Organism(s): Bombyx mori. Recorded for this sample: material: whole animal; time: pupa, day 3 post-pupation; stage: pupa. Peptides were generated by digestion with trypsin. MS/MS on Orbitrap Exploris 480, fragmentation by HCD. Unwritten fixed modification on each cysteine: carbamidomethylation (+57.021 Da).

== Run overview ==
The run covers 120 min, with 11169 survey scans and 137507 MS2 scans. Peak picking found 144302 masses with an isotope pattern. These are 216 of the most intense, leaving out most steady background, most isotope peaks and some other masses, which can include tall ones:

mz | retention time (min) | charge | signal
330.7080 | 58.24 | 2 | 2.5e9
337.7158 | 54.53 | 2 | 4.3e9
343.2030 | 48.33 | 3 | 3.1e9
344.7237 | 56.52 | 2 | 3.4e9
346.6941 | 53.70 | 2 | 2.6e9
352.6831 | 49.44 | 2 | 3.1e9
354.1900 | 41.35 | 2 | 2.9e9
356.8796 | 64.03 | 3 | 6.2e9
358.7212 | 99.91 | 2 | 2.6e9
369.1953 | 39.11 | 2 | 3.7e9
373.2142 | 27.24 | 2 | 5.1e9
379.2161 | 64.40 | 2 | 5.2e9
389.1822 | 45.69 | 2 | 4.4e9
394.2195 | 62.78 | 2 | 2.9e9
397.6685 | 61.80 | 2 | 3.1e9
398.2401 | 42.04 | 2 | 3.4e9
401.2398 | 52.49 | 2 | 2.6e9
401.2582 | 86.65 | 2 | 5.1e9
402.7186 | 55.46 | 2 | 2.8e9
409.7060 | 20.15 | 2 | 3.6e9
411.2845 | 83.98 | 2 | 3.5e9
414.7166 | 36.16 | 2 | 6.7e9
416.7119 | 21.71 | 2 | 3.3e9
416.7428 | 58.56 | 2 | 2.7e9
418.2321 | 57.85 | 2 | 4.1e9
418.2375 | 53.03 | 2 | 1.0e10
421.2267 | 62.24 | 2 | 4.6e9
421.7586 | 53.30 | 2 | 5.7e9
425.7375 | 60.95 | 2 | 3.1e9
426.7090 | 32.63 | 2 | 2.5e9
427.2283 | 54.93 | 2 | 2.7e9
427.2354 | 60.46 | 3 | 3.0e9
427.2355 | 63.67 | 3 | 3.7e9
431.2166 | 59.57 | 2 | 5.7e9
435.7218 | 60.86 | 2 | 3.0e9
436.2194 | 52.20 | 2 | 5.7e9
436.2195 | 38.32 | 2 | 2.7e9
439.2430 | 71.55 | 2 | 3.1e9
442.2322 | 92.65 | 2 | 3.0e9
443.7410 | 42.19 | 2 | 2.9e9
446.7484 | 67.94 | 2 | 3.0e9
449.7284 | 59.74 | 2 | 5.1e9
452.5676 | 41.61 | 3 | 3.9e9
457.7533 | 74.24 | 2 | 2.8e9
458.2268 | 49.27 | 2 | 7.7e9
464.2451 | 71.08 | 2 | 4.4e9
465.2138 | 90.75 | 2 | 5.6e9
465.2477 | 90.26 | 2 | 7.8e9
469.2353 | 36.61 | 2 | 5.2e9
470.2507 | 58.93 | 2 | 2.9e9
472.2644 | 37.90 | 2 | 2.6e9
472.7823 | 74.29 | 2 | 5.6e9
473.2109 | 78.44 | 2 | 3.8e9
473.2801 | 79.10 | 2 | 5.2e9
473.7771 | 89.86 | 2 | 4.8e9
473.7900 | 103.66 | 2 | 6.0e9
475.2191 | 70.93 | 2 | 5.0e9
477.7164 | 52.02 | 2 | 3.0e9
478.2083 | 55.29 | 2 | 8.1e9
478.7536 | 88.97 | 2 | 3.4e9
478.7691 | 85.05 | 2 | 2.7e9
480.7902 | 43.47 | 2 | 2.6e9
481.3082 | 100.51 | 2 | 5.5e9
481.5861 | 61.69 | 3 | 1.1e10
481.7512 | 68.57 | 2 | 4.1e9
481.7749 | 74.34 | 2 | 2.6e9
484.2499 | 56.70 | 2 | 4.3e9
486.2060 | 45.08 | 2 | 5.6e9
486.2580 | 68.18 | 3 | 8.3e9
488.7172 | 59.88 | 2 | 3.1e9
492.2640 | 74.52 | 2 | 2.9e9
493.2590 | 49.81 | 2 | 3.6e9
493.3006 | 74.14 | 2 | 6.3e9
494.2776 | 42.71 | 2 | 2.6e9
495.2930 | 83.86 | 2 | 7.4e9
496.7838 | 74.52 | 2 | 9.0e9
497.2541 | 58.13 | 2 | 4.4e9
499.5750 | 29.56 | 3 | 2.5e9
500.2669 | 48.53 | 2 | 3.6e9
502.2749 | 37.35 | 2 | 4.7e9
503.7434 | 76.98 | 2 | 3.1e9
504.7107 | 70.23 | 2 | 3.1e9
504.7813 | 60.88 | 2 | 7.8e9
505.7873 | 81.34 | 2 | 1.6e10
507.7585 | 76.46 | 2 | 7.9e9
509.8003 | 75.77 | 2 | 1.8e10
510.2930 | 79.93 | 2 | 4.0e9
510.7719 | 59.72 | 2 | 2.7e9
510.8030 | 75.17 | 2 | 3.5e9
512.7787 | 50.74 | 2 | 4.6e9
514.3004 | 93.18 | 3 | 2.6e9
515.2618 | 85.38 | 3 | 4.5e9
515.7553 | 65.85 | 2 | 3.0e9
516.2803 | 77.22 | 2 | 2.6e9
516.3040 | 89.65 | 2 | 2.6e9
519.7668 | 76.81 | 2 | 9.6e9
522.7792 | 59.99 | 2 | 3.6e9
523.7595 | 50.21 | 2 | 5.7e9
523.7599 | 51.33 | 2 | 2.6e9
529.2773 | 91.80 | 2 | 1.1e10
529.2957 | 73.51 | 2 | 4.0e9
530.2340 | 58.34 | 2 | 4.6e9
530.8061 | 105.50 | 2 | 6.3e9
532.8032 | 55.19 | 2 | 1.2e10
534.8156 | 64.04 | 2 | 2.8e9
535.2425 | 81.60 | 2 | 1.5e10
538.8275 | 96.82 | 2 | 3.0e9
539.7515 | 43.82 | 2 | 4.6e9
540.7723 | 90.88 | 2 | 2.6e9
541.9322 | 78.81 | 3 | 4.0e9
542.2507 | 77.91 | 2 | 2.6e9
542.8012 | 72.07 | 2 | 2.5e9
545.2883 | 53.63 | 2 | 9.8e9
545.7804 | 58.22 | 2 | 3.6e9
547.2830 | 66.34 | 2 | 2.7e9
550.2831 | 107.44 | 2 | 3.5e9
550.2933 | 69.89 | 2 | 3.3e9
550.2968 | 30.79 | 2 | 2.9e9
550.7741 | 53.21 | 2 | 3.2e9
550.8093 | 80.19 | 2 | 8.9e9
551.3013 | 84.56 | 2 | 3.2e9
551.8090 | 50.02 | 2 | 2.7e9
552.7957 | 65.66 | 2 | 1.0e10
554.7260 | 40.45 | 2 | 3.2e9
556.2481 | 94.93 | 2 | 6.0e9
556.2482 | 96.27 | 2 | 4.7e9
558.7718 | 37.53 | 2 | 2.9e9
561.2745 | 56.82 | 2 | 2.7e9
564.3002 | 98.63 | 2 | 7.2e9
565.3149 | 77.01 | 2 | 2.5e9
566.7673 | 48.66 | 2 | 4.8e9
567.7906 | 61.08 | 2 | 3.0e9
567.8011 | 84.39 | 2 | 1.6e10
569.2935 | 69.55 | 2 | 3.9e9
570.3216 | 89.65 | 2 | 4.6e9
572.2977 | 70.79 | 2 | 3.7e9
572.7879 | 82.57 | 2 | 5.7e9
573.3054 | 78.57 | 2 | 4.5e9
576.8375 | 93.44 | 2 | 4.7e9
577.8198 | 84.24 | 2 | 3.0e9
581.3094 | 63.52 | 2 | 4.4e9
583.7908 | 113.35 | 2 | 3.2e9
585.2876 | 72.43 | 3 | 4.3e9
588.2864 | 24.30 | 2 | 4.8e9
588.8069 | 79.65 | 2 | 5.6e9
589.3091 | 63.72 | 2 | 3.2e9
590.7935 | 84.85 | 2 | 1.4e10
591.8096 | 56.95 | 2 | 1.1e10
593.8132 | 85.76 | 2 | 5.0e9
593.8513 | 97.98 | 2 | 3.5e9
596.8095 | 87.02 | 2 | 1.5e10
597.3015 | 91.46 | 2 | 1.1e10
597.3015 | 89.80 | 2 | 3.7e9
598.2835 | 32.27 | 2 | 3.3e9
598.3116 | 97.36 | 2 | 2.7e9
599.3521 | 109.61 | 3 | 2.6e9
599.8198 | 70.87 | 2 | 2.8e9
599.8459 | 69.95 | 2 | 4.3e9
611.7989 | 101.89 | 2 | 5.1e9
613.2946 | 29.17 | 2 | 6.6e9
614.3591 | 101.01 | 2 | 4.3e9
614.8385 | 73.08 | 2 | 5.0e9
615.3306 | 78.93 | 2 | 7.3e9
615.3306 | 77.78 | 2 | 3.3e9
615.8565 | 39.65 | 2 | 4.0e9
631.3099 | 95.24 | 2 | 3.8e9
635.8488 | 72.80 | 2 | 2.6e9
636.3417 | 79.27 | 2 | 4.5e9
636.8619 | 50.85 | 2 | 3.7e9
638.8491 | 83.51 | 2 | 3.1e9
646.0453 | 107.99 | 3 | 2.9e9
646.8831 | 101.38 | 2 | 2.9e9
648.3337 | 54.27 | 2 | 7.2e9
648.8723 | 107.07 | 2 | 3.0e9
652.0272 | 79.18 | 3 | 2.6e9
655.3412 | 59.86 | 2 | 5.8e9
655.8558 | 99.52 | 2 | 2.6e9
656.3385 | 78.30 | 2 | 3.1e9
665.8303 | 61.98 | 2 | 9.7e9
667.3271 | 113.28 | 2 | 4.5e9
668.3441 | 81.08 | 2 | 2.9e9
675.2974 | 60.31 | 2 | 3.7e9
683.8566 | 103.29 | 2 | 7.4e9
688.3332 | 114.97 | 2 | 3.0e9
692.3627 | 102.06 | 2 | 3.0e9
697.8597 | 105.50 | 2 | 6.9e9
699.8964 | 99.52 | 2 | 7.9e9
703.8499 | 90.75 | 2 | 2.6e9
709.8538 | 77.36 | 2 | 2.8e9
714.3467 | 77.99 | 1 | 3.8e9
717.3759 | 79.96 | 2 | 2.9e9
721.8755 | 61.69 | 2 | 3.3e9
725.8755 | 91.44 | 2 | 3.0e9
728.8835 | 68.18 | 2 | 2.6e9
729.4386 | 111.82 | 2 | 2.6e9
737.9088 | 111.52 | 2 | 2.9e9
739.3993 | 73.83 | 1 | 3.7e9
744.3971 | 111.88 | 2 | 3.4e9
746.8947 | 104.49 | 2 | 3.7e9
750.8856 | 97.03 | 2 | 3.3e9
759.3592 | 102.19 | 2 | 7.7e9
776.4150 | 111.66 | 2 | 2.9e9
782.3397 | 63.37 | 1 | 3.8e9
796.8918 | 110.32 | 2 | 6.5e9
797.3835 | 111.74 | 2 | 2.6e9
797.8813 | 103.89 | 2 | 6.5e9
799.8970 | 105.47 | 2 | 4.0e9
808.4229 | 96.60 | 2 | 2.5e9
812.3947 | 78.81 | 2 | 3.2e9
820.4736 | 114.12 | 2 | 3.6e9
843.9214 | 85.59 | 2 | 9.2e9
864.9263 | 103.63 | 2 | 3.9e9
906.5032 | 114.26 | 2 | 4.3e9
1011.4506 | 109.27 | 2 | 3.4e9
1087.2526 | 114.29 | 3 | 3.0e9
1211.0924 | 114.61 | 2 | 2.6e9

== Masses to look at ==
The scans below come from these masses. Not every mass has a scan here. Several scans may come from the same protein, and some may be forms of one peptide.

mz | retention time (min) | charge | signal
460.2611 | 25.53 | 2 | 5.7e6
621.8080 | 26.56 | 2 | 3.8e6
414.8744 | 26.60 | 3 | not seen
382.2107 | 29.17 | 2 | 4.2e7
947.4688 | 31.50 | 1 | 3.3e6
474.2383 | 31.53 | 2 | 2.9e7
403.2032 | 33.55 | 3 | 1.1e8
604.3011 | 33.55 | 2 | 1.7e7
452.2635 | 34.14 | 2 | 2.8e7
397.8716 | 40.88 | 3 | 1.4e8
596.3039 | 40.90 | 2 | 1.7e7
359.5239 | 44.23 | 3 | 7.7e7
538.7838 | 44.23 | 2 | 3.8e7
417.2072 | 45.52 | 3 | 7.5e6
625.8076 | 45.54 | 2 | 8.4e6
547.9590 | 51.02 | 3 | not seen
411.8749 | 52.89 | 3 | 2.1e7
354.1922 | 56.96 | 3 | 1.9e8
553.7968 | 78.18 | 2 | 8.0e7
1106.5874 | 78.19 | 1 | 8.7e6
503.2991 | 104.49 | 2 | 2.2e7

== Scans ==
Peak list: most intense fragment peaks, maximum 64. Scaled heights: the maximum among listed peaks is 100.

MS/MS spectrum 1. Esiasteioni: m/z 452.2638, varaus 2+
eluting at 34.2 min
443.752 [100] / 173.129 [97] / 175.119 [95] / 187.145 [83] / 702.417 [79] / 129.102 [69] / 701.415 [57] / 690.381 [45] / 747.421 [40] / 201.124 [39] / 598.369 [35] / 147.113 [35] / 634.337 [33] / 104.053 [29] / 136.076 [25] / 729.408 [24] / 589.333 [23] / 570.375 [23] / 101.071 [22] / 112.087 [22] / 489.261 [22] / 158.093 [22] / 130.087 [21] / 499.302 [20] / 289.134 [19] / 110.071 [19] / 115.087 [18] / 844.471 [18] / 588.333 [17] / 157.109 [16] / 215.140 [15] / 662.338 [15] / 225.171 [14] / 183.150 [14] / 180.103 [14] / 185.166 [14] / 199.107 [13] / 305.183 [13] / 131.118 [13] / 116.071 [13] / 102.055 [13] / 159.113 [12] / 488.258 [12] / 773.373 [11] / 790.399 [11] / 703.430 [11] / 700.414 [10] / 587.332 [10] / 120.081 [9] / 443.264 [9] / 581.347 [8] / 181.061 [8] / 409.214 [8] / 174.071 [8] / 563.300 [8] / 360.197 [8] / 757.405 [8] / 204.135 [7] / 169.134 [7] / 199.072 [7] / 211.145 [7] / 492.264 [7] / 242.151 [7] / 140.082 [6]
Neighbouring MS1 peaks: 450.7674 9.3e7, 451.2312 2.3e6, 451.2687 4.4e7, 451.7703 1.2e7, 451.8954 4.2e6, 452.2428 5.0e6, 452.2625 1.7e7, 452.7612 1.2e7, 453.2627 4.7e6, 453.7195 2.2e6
Interpreted peaks: 443.752 precursor-NH3^2; 175.119 y1; 701.415 a7; 747.421 y7; 598.369 b6; 634.337 y6; 104.053 immonium M; 729.408 b7; 570.375 a6; 112.087 immonium R-NH3; 158.093 y1-NH3; 499.302 b5; 289.134 y2-NH3; 157.109 y1-H2O; 443.264 precursor-H2O^2; 581.347 b6-NH3; 563.300 y5; 492.264 y4
Candidate sequences:
1. RLAASVMR	99%

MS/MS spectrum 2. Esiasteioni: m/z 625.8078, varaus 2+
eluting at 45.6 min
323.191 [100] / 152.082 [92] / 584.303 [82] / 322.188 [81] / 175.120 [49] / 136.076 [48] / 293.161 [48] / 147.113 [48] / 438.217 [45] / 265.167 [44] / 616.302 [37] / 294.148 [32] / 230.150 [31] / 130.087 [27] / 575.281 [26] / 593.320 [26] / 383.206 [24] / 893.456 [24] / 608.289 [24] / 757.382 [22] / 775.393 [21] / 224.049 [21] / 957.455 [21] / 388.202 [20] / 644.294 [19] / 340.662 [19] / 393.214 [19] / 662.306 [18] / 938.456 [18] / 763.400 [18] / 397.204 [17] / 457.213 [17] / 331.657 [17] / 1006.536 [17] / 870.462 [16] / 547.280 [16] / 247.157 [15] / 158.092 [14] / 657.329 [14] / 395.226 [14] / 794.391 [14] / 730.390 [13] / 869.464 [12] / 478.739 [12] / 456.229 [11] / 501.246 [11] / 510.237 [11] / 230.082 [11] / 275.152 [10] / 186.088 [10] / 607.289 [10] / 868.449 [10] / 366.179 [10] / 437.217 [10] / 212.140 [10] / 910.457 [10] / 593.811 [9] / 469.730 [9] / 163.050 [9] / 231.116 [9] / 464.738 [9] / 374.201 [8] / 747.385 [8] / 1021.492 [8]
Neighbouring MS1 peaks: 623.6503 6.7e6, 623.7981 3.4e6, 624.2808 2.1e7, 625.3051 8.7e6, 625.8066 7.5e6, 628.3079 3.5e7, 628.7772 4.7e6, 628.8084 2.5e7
Interpreted peaks: -
Candidate sequences: no reliable match

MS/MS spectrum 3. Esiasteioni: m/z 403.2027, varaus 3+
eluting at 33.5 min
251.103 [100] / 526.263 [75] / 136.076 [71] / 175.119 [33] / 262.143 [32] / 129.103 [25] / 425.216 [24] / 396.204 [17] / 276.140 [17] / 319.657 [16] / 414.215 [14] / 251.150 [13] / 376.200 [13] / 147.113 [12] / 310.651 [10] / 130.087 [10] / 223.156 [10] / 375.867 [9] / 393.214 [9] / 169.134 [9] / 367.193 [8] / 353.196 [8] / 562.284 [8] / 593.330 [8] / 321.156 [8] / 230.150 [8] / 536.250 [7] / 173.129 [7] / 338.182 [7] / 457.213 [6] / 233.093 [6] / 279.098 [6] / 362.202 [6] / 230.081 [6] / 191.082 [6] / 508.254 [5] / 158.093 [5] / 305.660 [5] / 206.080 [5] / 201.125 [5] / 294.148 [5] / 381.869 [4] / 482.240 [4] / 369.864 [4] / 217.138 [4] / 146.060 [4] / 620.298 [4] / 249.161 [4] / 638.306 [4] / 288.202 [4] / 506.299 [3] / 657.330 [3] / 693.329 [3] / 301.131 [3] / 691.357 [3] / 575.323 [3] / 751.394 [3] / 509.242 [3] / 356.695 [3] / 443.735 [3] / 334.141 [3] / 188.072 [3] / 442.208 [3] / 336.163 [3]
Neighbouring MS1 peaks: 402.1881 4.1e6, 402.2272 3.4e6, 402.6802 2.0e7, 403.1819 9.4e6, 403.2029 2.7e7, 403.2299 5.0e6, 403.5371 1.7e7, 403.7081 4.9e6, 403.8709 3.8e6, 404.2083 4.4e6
Interpreted peaks: 136.076 immonium Y; 129.103 y1-H2O; 396.204 b3-H2O; 276.140 b4^2; 319.657 b5^2; 414.215 b3; 251.150 b2; 376.200 b6^2; 147.113 y1; 310.651 b5-H2O^2; 130.087 y1-NH3; 223.156 a2; 393.214 y3-CH4SO; 367.193 b6-H2O^2; 593.330 y5-CH4SO; 230.150 y2-CH4SO; 338.182 int HSL; 457.213 y3; 294.148 y2; 381.869 precursor-CH4SO^3; 620.298 b5-H2O; 638.306 b5; 506.299 y4-CH4SO; 657.330 y5; 751.394 b6
Candidate sequences:
1. HLYHSLYM[Oxidation]K	99%

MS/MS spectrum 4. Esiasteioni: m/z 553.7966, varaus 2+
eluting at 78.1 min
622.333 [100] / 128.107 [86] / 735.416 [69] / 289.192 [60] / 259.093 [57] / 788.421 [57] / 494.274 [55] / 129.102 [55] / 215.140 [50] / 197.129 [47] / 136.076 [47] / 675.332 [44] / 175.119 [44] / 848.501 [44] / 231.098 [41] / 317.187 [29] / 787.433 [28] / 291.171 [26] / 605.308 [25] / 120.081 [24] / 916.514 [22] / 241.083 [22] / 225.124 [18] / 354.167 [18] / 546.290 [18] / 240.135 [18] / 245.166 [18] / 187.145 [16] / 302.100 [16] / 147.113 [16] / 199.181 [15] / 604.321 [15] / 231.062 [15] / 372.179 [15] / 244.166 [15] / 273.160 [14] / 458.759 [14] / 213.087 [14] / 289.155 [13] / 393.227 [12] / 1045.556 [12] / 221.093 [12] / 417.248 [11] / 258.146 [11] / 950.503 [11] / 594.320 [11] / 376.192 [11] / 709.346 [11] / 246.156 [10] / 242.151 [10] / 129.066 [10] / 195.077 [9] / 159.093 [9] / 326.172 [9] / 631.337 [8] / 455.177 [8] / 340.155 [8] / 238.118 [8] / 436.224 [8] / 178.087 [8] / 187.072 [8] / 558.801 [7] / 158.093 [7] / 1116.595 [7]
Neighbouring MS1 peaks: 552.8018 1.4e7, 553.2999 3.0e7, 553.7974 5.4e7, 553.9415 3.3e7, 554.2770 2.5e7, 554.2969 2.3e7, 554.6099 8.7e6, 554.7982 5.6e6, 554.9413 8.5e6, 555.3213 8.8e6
Interpreted peaks: 622.333 y5; 735.416 y6; 259.093 b2; 494.274 y4; 175.119 y1; 848.501 y7; 231.098 a2; 605.308 y5-NH3; 120.081 immonium F; 241.083 b2-H2O; 354.167 b3-H2O; 604.321 y5-H2O; 372.179 b3; 393.227 y3; 246.156 y2; 158.093 y1-NH3
Candidate sequences:
1. EELLQTFAR	99%
Looks chimeric with: ELDDAAEKIEELER/3 at m/z 553.94, with 417.248 y3; 546.290 y4; 675.332 y5; 788.421 y6; 916.514 y7; 1045.556 y8; 1116.595 y9

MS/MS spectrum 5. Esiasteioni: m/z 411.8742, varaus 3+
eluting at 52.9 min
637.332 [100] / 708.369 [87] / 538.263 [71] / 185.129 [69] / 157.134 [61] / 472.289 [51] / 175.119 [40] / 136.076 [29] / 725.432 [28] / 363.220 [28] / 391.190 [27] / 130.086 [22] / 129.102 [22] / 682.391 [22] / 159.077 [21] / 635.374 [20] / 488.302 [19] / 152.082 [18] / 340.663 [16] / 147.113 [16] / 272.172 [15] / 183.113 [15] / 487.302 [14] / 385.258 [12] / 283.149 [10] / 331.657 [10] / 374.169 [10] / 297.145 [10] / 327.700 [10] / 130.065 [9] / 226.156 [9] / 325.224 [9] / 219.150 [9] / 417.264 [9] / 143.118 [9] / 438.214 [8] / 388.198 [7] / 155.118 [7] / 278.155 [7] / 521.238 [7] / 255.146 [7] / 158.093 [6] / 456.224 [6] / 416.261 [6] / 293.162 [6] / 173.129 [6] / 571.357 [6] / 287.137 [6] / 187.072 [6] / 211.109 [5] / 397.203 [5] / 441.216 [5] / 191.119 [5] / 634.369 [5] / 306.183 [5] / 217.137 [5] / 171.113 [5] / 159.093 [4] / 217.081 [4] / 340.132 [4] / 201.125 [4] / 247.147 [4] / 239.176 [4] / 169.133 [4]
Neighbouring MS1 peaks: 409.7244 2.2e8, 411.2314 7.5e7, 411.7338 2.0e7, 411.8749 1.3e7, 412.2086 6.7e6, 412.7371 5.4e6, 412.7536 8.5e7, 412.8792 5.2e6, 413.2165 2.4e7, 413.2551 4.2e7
Interpreted peaks: 136.076 immonium Y; 130.086 y1-NH3; 129.102 y1-H2O; 152.082 a1; 340.663 b5^2; 147.113 y1; 331.657 b5-H2O^2; 297.145 b4^2; 438.214 b3-H2O; 388.198 b6-H2O^2; 278.155 y2; 456.224 b3; 293.162 b2; 397.203 b6^2; 441.216 y3
Candidate sequences:
1. [Acetyl]-HLYHSLYMK	45%

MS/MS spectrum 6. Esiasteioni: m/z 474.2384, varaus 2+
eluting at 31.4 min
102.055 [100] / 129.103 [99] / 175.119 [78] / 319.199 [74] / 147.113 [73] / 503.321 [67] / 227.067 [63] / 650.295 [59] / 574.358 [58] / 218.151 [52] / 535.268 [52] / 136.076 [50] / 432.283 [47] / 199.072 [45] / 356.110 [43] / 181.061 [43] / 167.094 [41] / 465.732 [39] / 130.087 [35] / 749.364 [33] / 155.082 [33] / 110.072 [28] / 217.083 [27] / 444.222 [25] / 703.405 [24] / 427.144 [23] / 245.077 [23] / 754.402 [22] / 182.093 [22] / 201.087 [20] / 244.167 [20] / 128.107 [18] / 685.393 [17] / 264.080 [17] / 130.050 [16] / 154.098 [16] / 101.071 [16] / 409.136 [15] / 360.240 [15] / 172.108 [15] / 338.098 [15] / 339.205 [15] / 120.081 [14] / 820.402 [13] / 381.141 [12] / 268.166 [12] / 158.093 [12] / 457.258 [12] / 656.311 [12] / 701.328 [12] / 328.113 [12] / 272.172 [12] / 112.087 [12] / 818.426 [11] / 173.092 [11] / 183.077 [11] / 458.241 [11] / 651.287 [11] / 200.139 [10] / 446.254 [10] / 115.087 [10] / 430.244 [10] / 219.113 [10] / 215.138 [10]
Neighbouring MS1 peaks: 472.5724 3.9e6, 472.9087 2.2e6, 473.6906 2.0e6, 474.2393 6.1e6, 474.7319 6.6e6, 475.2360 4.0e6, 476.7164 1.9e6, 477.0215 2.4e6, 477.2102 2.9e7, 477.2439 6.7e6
Interpreted peaks: 102.055 a1; 129.103 y1-H2O; 319.199 y3; 147.113 y1; 503.321 y5; 227.067 b2-H2O; 574.358 y6; 218.151 y2; 432.283 y4; 356.110 b3-H2O; 130.087 y1-NH3; 155.082 int TA-H2O; 217.083 a2; 703.405 y7; 427.144 b4-H2O; 245.077 b2; 201.087 int EA; 685.393 y7-H2O; 818.426 y8; 173.092 int TA; 183.077 int EA-H2O; 200.139 y2-H2O; 215.138 int LT
Candidate sequences:
1. EDEAALTAK	99%

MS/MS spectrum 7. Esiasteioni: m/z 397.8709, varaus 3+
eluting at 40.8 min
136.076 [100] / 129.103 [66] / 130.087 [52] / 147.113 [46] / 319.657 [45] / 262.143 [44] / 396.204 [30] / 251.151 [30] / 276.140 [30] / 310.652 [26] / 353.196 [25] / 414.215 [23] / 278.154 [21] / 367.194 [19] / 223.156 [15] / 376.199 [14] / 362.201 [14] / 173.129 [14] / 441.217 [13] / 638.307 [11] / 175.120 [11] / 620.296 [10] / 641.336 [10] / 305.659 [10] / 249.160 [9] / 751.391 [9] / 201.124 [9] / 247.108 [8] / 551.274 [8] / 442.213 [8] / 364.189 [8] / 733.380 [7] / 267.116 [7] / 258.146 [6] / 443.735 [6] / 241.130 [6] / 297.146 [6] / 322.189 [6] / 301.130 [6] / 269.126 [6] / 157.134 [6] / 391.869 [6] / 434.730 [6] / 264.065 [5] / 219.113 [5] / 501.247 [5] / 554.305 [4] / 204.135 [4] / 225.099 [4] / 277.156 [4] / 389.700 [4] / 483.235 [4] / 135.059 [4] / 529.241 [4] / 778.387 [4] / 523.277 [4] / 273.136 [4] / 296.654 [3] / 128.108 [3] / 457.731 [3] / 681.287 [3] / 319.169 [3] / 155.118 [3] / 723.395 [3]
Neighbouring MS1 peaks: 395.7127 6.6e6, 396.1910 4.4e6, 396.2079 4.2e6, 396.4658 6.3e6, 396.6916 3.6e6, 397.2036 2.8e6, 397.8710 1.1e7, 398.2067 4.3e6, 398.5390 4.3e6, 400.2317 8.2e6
Against scan 3, this peptide measures about 16.00 Da lighter. Recurring here: scan 3's b2, b3, b4^2, b5, b5^2, b6, b6^2 and y1. Moved by the same mass: scan 3's y2 to 278.154, y3 to 441.217, y5 to 641.336.
Interpreted peaks: 136.076 immonium Y; 129.103 y1-H2O; 130.087 y1-NH3; 147.113 y1; 319.657 b5^2; 396.204 b3-H2O; 251.151 b2; 276.140 b4^2; 310.652 b5-H2O^2; 414.215 b3; 278.154 y2; 367.194 b6-H2O^2; 223.156 a2; 376.199 b6^2; 173.129 int SL-CO; 441.217 y3; 638.307 b5; 620.296 b5-H2O; 641.336 y5; 249.160 int LY-CO; 751.391 b6; 201.124 int SL; 551.274 b4; 364.189 int SLY; 733.380 b6-H2O; 301.130 int YH; 391.869 precursor-H2O^3; 501.247 int LYHS; 554.305 y4; 225.099 int HS; 277.156 int LY; 389.700 y6^2; 778.387 y6; 523.277 a4; 273.136 int YH-CO; 457.731 b7^2; 723.395 a6
Candidate sequences:
1. HLYHSLYMK	99%

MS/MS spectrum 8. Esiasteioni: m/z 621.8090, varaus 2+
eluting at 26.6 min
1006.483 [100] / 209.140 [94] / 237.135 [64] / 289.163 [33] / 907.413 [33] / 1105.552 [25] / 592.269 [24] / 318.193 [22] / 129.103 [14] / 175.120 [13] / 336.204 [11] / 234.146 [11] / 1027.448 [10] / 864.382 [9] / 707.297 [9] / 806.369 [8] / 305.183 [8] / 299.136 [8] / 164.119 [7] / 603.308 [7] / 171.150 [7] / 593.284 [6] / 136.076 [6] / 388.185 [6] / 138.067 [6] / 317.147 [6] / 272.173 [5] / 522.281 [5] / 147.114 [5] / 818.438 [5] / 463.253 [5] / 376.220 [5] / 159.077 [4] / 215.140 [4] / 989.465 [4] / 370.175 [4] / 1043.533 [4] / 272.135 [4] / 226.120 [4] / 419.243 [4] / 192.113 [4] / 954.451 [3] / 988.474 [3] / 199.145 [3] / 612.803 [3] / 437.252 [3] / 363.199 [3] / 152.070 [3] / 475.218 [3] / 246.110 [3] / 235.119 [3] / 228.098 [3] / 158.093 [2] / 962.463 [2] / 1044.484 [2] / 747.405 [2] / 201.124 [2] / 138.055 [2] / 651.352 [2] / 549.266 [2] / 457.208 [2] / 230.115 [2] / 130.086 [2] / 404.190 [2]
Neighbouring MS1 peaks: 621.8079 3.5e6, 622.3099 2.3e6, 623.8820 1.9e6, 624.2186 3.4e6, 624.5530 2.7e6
Interpreted peaks: 1006.483 y9; 209.140 a2; 237.135 b2; 289.163 y2; 907.413 y8; 1105.552 y10; 592.269 y5; 318.193 b3-H2O; 175.120 y1; 336.204 b3; 707.297 y6; 806.369 y7; 171.150 int VV-CO; 989.465 y9-NH3; 272.135 y2-NH3; 419.243 b4-H2O; 954.451 b9; 988.474 y9-H2O; 199.145 int VV; 612.803 precursor-H2O^2; 437.252 b4; 158.093 y1-NH3; 201.124 int VT; 651.352 b6; 404.190 y3
Candidate sequences:
1. HVVTVDSTDNR	99%

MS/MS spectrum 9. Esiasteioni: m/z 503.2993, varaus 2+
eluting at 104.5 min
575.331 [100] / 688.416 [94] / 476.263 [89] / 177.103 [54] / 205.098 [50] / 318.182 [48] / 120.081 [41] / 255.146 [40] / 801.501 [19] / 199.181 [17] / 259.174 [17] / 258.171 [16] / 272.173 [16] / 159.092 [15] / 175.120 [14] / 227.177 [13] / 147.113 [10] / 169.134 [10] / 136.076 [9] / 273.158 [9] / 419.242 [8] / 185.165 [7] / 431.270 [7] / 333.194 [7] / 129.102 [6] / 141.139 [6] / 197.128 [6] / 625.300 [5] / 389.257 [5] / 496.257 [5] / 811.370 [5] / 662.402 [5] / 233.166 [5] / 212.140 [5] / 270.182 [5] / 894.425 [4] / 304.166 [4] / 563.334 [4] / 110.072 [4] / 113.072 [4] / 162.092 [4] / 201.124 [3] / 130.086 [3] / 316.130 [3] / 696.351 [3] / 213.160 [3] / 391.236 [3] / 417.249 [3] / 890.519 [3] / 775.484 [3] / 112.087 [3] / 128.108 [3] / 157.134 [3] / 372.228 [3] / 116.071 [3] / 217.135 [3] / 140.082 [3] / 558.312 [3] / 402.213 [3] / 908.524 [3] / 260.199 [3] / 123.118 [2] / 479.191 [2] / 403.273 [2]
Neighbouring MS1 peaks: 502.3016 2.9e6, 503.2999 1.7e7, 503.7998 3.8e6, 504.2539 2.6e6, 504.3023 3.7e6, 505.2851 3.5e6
Interpreted peaks: 575.331 y5; 688.416 y6; 476.263 y4; 177.103 a2; 205.098 b2; 318.182 b3; 120.081 immonium F; 255.146 y2-NH3; 801.501 y7; 199.181 int IL-CO; 272.173 y2; 175.120 y1; 227.177 int IL; 419.242 y3; 185.165 int LV-CO; 431.270 b4; 270.182 int LVG; 304.166 int VGF; 213.160 int LV; 417.249 int LVGF; 112.087 immonium R-NH3; 402.213 y3-NH3; 403.273 a4
Candidate sequences:
1. GFILVGFPR	99%

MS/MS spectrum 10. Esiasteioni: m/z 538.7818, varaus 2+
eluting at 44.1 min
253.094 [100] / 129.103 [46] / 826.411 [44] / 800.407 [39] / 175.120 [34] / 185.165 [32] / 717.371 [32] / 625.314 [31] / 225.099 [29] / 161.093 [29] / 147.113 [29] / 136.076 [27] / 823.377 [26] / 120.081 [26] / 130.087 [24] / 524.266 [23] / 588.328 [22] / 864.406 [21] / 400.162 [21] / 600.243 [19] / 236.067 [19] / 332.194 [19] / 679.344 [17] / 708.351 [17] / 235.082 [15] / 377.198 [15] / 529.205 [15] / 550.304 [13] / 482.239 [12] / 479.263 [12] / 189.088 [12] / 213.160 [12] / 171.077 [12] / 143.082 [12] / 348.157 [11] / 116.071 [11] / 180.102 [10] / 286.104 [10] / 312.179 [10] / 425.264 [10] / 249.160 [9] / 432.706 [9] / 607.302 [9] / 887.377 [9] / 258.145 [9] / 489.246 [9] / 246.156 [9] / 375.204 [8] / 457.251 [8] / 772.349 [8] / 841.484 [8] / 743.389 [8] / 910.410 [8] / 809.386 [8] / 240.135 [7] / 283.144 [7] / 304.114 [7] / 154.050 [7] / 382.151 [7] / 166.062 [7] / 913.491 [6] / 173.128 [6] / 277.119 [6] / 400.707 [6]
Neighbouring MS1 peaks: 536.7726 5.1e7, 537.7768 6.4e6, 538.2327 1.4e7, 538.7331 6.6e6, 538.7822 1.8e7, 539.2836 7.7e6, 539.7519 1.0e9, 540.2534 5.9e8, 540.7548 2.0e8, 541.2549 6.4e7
Interpreted peaks: 800.407 y6-CH4SO; 175.120 y1; 185.165 a2; 717.371 y5; 136.076 immonium Y; 588.328 y4; 864.406 y6; 213.160 b2; 312.179 y2; 425.264 y3; 432.706 y6^2; 913.491 y7-CH4SO; 400.707 y6-CH4SO^2
Candidate sequences:
1. VLM[Oxidation]EYIHR	99%
Looks chimeric with: DHFEAFGQK/2 at m/z 539.75, with 147.113 y1; 253.094 b2; 332.194 y3; 400.162 b3; 479.263 y4; 529.205 b4; 550.304 y5; 600.243 b5; 679.344 y6; 826.411 y7

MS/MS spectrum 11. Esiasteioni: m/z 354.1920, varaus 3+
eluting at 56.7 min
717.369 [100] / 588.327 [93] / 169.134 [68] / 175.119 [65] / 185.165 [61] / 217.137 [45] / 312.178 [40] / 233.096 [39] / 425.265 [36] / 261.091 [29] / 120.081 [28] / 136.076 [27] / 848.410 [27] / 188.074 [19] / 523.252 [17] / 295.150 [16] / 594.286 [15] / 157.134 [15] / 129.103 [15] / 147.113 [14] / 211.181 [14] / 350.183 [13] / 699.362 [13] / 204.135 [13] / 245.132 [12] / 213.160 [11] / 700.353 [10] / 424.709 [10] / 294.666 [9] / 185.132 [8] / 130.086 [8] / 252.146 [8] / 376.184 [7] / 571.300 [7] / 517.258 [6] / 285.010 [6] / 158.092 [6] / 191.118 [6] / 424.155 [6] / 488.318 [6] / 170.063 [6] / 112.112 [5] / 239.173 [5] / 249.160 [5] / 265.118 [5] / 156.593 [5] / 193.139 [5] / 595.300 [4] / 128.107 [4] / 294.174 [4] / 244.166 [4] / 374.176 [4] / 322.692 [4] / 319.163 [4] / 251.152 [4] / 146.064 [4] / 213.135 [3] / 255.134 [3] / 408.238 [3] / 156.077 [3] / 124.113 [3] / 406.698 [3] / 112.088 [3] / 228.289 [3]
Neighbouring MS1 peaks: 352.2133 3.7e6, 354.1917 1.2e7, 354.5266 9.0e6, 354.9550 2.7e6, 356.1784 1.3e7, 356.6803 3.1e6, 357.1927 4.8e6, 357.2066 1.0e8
Compared with scan 10, this peptide measures about 15.99 Da lighter. The peaks in common include that scan's b2, y1, y2, y3, y4 and y5. Shifted by that mass, divided by the ion's charge: that scan's y6 to 848.410, y6^2 to 424.709.
Interpreted peaks: 717.369 y5; 588.327 y4; 175.119 y1; 185.165 a2; 217.137 int LM-CO; 312.178 y2; 233.096 int ME-CO; 425.265 y3; 261.091 int ME; 136.076 immonium Y; 848.410 y6; 295.150 y2-NH3; 350.183 y5-H2O^2; 699.362 y5-H2O; 245.132 int LM; 213.160 b2; 424.709 y6^2; 294.666 y4^2; 571.300 y4-NH3; 158.092 y1-NH3; 424.155 int MEY; 156.593 y2^2; 374.176 int LME; 251.152 int IH; 213.135 y3^2; 408.238 y3-NH3; 112.088 immonium R-NH3
Candidate sequences:
1. VLMEYIHR	99%

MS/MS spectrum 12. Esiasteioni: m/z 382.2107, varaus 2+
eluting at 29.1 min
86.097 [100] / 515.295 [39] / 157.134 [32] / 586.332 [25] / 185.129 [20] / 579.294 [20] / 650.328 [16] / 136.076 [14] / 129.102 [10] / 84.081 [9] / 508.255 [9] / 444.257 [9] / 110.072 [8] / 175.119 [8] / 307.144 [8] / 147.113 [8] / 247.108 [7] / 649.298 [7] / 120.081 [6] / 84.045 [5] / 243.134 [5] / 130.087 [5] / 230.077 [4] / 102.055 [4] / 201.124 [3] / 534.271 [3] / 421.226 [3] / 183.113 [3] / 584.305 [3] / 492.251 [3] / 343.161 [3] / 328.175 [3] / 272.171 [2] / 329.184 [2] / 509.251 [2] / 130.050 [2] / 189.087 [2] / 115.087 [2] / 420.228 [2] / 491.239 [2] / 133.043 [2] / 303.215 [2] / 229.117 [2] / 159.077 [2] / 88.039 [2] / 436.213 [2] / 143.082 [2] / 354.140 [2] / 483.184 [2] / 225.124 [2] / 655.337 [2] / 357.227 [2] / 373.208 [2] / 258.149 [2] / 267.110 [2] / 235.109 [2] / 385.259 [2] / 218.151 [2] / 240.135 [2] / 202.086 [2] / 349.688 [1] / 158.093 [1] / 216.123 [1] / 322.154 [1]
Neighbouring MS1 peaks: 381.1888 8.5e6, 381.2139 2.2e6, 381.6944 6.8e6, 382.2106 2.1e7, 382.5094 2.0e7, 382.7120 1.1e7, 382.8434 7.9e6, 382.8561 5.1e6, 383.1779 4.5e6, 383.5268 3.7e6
Interpreted peaks: 86.097 immonium L/I; 515.295 y5-CH4SO; 157.134 a2; 586.332 y6-CH4SO; 185.129 b2; 579.294 y5; 650.328 y6; 508.255 y4; 444.257 y4-CH4SO; 175.119 y1; 421.226 y3; 329.184 int AASV; 115.087 int AA-CO; 159.077 int AS; 143.082 int AA; 357.227 y3-CH4SO; 373.208 precursor-H2O^2; 158.093 y1-NH3; 322.154 y2
Candidate sequences:
1. LAASVM[Oxidation]R	99%

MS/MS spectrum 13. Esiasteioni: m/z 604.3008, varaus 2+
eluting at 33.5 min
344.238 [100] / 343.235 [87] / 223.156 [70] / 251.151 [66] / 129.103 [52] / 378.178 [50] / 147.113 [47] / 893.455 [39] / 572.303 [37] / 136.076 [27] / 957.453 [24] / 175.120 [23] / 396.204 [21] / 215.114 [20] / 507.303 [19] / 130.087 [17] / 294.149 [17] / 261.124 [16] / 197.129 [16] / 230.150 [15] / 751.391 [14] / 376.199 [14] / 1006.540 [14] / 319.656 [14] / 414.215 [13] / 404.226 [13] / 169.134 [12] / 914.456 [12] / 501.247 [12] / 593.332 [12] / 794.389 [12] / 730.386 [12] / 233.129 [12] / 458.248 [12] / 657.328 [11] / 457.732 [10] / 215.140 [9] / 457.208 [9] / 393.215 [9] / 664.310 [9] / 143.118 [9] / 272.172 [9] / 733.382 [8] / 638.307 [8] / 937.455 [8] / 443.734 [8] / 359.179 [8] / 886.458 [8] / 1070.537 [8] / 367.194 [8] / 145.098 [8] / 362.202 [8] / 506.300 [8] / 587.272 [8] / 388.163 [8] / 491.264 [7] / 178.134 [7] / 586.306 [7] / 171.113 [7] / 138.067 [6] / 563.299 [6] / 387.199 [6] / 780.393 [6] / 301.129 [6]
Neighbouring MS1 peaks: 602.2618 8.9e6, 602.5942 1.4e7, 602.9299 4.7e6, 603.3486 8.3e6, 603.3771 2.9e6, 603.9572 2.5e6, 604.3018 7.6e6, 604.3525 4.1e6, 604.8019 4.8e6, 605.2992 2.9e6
Same neutral mass as scan 3, in a different charge state and at about the same time. The peaks in common include that scan's b5, b5^2, b6, b6^2, y1, y2, y3 and y5.
Interpreted peaks: 223.156 a2; 251.151 b2; 129.103 y1-H2O; 147.113 y1; 893.455 y7-CH4SO; 572.303 precursor-CH4SO^2; 136.076 immonium Y; 957.453 y7; 396.204 b3-H2O; 130.087 y1-NH3; 294.149 y2; 230.150 y2-CH4SO; 751.391 b6; 376.199 b6^2; 1006.540 y8-CH4SO; 319.656 b5^2; 414.215 b3; 914.456 b7; 501.247 int LYHS; 593.332 y5-CH4SO; 794.389 y6; 730.386 y6-CH4SO; 657.328 y5; 457.732 b7^2; 457.208 y3; 393.215 y3-CH4SO; 733.382 b6-H2O; 638.307 b5; 886.458 a7; 1070.537 y8; 367.194 b6-H2O^2; 506.300 y4-CH4SO; 388.163 int YHS
Candidate sequences:
1. HLYHSLYM[Oxidation]K	99%

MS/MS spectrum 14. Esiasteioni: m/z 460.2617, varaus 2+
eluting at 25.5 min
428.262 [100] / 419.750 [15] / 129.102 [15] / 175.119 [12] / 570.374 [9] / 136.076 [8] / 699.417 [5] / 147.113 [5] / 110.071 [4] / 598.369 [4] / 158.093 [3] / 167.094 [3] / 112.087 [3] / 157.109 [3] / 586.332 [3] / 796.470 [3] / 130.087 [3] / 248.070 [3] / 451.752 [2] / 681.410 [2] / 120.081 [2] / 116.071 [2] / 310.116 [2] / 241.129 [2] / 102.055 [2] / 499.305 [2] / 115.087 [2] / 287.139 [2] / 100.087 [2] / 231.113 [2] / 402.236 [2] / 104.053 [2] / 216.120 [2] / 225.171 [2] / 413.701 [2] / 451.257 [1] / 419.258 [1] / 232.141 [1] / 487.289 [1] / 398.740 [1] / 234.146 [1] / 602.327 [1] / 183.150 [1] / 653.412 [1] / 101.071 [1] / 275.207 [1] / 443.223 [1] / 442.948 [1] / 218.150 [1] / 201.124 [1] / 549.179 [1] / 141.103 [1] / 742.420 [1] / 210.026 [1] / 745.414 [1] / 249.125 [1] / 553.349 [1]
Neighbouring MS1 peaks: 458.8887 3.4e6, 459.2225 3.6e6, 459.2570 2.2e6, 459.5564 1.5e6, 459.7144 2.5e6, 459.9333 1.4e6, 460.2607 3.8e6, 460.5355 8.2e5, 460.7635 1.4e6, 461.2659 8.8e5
Relative to scan 1, this peptide measures about 16.00 Da heavier. Shared peaks include scan 1's b5, b6 and y1. Shifted by that mass: scan 1's b7 to 745.414.
Interpreted peaks: 428.262 precursor-CH4SO^2; 175.119 y1; 570.374 a6; 699.417 y7-CH4SO; 598.369 b6; 158.093 y1-NH3; 112.087 immonium R-NH3; 157.109 y1-H2O; 586.332 y6-CH4SO; 451.752 precursor-NH3^2; 499.305 b5; 104.053 immonium M; 451.257 precursor-H2O^2; 745.414 b7
Candidate sequences:
1. RLAASVM[Oxidation]R	90%

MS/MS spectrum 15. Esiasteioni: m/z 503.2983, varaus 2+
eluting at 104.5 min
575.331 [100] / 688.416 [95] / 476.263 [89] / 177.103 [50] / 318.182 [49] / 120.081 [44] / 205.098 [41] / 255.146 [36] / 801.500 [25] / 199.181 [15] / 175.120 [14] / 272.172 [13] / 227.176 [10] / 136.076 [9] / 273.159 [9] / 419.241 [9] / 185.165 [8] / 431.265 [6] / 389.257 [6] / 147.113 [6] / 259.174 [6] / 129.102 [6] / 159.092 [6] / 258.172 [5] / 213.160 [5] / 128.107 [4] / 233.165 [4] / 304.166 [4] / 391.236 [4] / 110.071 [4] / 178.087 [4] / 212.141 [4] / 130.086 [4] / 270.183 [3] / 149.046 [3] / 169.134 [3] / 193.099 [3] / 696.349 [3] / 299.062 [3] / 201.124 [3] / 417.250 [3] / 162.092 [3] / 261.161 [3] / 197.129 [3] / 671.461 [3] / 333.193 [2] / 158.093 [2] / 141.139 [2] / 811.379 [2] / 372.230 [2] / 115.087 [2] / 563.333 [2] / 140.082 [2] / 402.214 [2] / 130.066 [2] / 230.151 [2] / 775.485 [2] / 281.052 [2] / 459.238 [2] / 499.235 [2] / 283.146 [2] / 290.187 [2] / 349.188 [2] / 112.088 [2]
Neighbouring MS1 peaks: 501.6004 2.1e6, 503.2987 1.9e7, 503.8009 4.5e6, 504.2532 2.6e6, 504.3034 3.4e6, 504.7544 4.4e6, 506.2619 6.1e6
Same precursor as scan 9 and at about the same time. The peaks in common include scan 9's b4, y1, y2, y3, y4, y5, y6 and y7.
Interpreted peaks: 575.331 y5; 688.416 y6; 476.263 y4; 177.103 a2; 318.182 b3; 120.081 immonium F; 205.098 b2; 255.146 y2-NH3; 801.500 y7; 199.181 int IL-CO; 175.120 y1; 272.172 y2; 227.176 int IL; 419.241 y3; 185.165 int LV-CO; 431.265 b4; 213.160 int LV; 233.165 int FI-CO; 304.166 int VGF; 270.183 int LVG; 417.250 int LVGF; 261.161 int FI; 158.093 y1-NH3; 402.214 y3-NH3; 459.238 y4-NH3; 290.187 a3; 112.088 immonium R-NH3
Candidate sequences:
1. GFILVGFPR	99%

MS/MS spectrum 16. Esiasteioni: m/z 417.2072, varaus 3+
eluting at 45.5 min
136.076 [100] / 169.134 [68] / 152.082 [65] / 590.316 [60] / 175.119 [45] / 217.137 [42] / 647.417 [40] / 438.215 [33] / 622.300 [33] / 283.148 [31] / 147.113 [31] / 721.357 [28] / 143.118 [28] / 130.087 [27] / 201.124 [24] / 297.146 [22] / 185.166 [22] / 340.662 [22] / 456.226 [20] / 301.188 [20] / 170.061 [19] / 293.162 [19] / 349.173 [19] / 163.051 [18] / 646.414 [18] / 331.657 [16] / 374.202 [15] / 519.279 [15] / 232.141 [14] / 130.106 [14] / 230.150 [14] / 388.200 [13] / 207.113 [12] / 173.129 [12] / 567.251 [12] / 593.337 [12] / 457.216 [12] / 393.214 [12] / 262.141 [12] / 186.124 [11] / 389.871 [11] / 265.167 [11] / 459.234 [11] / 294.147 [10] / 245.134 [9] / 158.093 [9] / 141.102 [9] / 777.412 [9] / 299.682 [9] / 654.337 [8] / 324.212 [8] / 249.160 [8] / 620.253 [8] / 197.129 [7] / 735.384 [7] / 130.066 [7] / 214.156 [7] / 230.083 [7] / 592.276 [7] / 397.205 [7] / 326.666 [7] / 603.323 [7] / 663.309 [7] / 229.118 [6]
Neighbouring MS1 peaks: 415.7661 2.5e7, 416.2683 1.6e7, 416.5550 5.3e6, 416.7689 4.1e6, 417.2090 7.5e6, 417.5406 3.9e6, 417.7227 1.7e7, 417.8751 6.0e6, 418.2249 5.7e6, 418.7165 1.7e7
Compared with scan 13, the neutral mass is about 42.01 Da heavier. Recurring here: that scan's y1, y2 and y3. Moved by the same mass, divided by the ion's charge: that scan's b2 to 293.162, b3 to 456.226, b5^2 to 340.662, b6^2 to 397.205.
Interpreted peaks: 136.076 immonium Y; 152.082 a1; 438.215 b3-H2O; 147.113 y1; 130.087 y1-NH3; 297.146 b4^2; 340.662 b5^2; 456.226 b3; 293.162 b2; 331.657 b5-H2O^2; 230.150 y2-CH4SO; 388.200 b6-H2O^2; 457.216 y3; 393.214 y3-CH4SO; 265.167 a2; 294.147 y2; 397.205 b6^2
Candidate sequences:
1. [Acetyl]-HLYHSLYM[Oxidation]K	65%

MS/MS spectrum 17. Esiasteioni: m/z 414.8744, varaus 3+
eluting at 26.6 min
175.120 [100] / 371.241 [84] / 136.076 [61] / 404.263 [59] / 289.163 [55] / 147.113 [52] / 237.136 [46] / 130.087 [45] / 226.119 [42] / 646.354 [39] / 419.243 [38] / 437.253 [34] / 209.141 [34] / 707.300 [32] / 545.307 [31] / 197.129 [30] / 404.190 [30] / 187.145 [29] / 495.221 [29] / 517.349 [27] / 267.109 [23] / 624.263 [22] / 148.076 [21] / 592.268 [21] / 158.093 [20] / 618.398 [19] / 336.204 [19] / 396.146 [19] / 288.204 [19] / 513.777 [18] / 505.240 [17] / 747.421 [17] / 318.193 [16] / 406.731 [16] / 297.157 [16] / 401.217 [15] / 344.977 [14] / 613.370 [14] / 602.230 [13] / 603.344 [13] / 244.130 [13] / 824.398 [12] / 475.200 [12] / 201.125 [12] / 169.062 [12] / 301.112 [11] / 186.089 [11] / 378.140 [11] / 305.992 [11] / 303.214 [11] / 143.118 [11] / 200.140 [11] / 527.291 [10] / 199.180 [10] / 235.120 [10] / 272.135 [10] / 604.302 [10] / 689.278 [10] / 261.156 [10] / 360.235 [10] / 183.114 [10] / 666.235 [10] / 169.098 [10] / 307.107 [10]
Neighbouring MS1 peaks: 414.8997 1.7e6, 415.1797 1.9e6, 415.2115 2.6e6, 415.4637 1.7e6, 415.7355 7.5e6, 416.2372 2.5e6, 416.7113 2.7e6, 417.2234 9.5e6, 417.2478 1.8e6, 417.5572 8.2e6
Same neutral mass as scan 8, at another charge and at about the same time. The peaks in common include scan 8's b2, b3, b4, y1, y2, y3, y5 and y6.
Interpreted peaks: 175.120 y1; 289.163 y2; 237.136 b2; 419.243 b4-H2O; 437.253 b4; 209.141 a2; 707.300 y6; 404.190 y3; 592.268 y5; 158.093 y1-NH3; 336.204 b3; 505.240 y4; 318.193 b3-H2O; 272.135 y2-NH3
Candidate sequences:
1. HVVTVDSTDNR	99%
Looks chimeric with: HEEVETITKR/3 at m/z 414.55, with 267.109 b2; 303.214 y2; 404.263 y3; 495.221 b4; 517.349 y4; 618.398 y5; 624.263 b5

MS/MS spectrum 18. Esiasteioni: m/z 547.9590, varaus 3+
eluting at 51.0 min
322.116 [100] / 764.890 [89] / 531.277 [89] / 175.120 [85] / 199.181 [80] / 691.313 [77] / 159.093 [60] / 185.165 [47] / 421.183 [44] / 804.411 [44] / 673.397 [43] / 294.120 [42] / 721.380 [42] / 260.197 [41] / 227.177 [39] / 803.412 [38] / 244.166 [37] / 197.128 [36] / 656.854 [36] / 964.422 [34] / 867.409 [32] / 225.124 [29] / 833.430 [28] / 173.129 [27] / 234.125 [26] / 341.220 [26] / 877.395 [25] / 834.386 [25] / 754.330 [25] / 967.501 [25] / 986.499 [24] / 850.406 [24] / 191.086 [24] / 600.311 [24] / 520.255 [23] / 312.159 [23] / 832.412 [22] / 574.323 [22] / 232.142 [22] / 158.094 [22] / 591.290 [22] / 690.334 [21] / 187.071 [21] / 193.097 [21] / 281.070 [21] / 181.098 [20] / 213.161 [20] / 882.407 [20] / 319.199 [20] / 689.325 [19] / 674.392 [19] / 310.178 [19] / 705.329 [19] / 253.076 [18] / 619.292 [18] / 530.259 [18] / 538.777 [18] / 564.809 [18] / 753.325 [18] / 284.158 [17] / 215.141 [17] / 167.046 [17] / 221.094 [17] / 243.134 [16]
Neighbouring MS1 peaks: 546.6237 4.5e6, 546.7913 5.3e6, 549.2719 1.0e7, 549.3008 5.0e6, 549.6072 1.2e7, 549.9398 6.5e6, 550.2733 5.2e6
Interpreted peaks: 764.890 y14^2; 175.120 y1; 721.380 y13^2; 656.854 y12^2; 173.129 a2; 986.499 y9; 600.311 y11^2; 312.159 b3-H2O; 158.094 y1-NH3
Candidate sequences:
1. LSELGRPESEINAAR	90%

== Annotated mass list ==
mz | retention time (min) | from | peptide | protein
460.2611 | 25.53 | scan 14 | RLAASVM[Oxidation]R | RpL19
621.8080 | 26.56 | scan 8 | HVVTVDSTDNR | Adenylate kinase (A0A8R2APS2)
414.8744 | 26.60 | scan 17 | HVVTVDSTDNR | Adenylate kinase (A0A8R2APS2)
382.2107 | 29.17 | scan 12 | LAASVM[Oxidation]R | RpL19
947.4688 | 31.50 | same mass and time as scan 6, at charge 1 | EDEAALTAK | RpL19
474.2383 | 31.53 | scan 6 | EDEAALTAK | RpL19
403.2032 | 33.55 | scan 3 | HLYHSLYM[Oxidation]K | RpL19
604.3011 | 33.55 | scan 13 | HLYHSLYM[Oxidation]K | RpL19
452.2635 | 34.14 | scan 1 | RLAASVMR | RpL19
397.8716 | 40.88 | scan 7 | HLYHSLYMK | RpL19
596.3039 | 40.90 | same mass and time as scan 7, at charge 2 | HLYHSLYMK | RpL19
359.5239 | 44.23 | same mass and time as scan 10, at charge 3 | VLM[Oxidation]EYIHR | RpL19
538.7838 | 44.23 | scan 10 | VLM[Oxidation]EYIHR | RpL19
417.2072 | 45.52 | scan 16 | [Acetyl]-HLYHSLYM[Oxidation]K (uncertain) | RpL19, if the peptide is right
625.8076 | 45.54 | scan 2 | unlabelled | -
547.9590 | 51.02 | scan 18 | LSELGRPESEINAAR | Adenylate kinase (A0A8R2APS2)
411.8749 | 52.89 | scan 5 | [Acetyl]-HLYHSLYMK (only a guess) | RpL19, if the peptide is right
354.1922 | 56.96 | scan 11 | VLMEYIHR | RpL19
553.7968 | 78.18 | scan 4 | EELLQTFAR | RpL19
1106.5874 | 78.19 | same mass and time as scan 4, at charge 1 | EELLQTFAR | RpL19
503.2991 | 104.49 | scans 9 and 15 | GFILVGFPR | Adenylate kinase (A0A8R2APS2)

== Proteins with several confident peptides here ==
- Scans 1, 3, 4, 6, 7, 10, 11, 12, 13 and 14: 6 peptides of Ribosomal protein L19 (RpL19, Q5UAR9). These scans cover residues 9-16, 118-126, 137-144 and 182-199 of its 200 residues. Scans 5 and 16 may belong here too.
- Scans 8, 9, 15, 17 and 18: 3 peptides of Adenylate kinase (A0A8R2APS2). These scans cover residues 104-112, 148-162 and 182-192 of its 248 residues.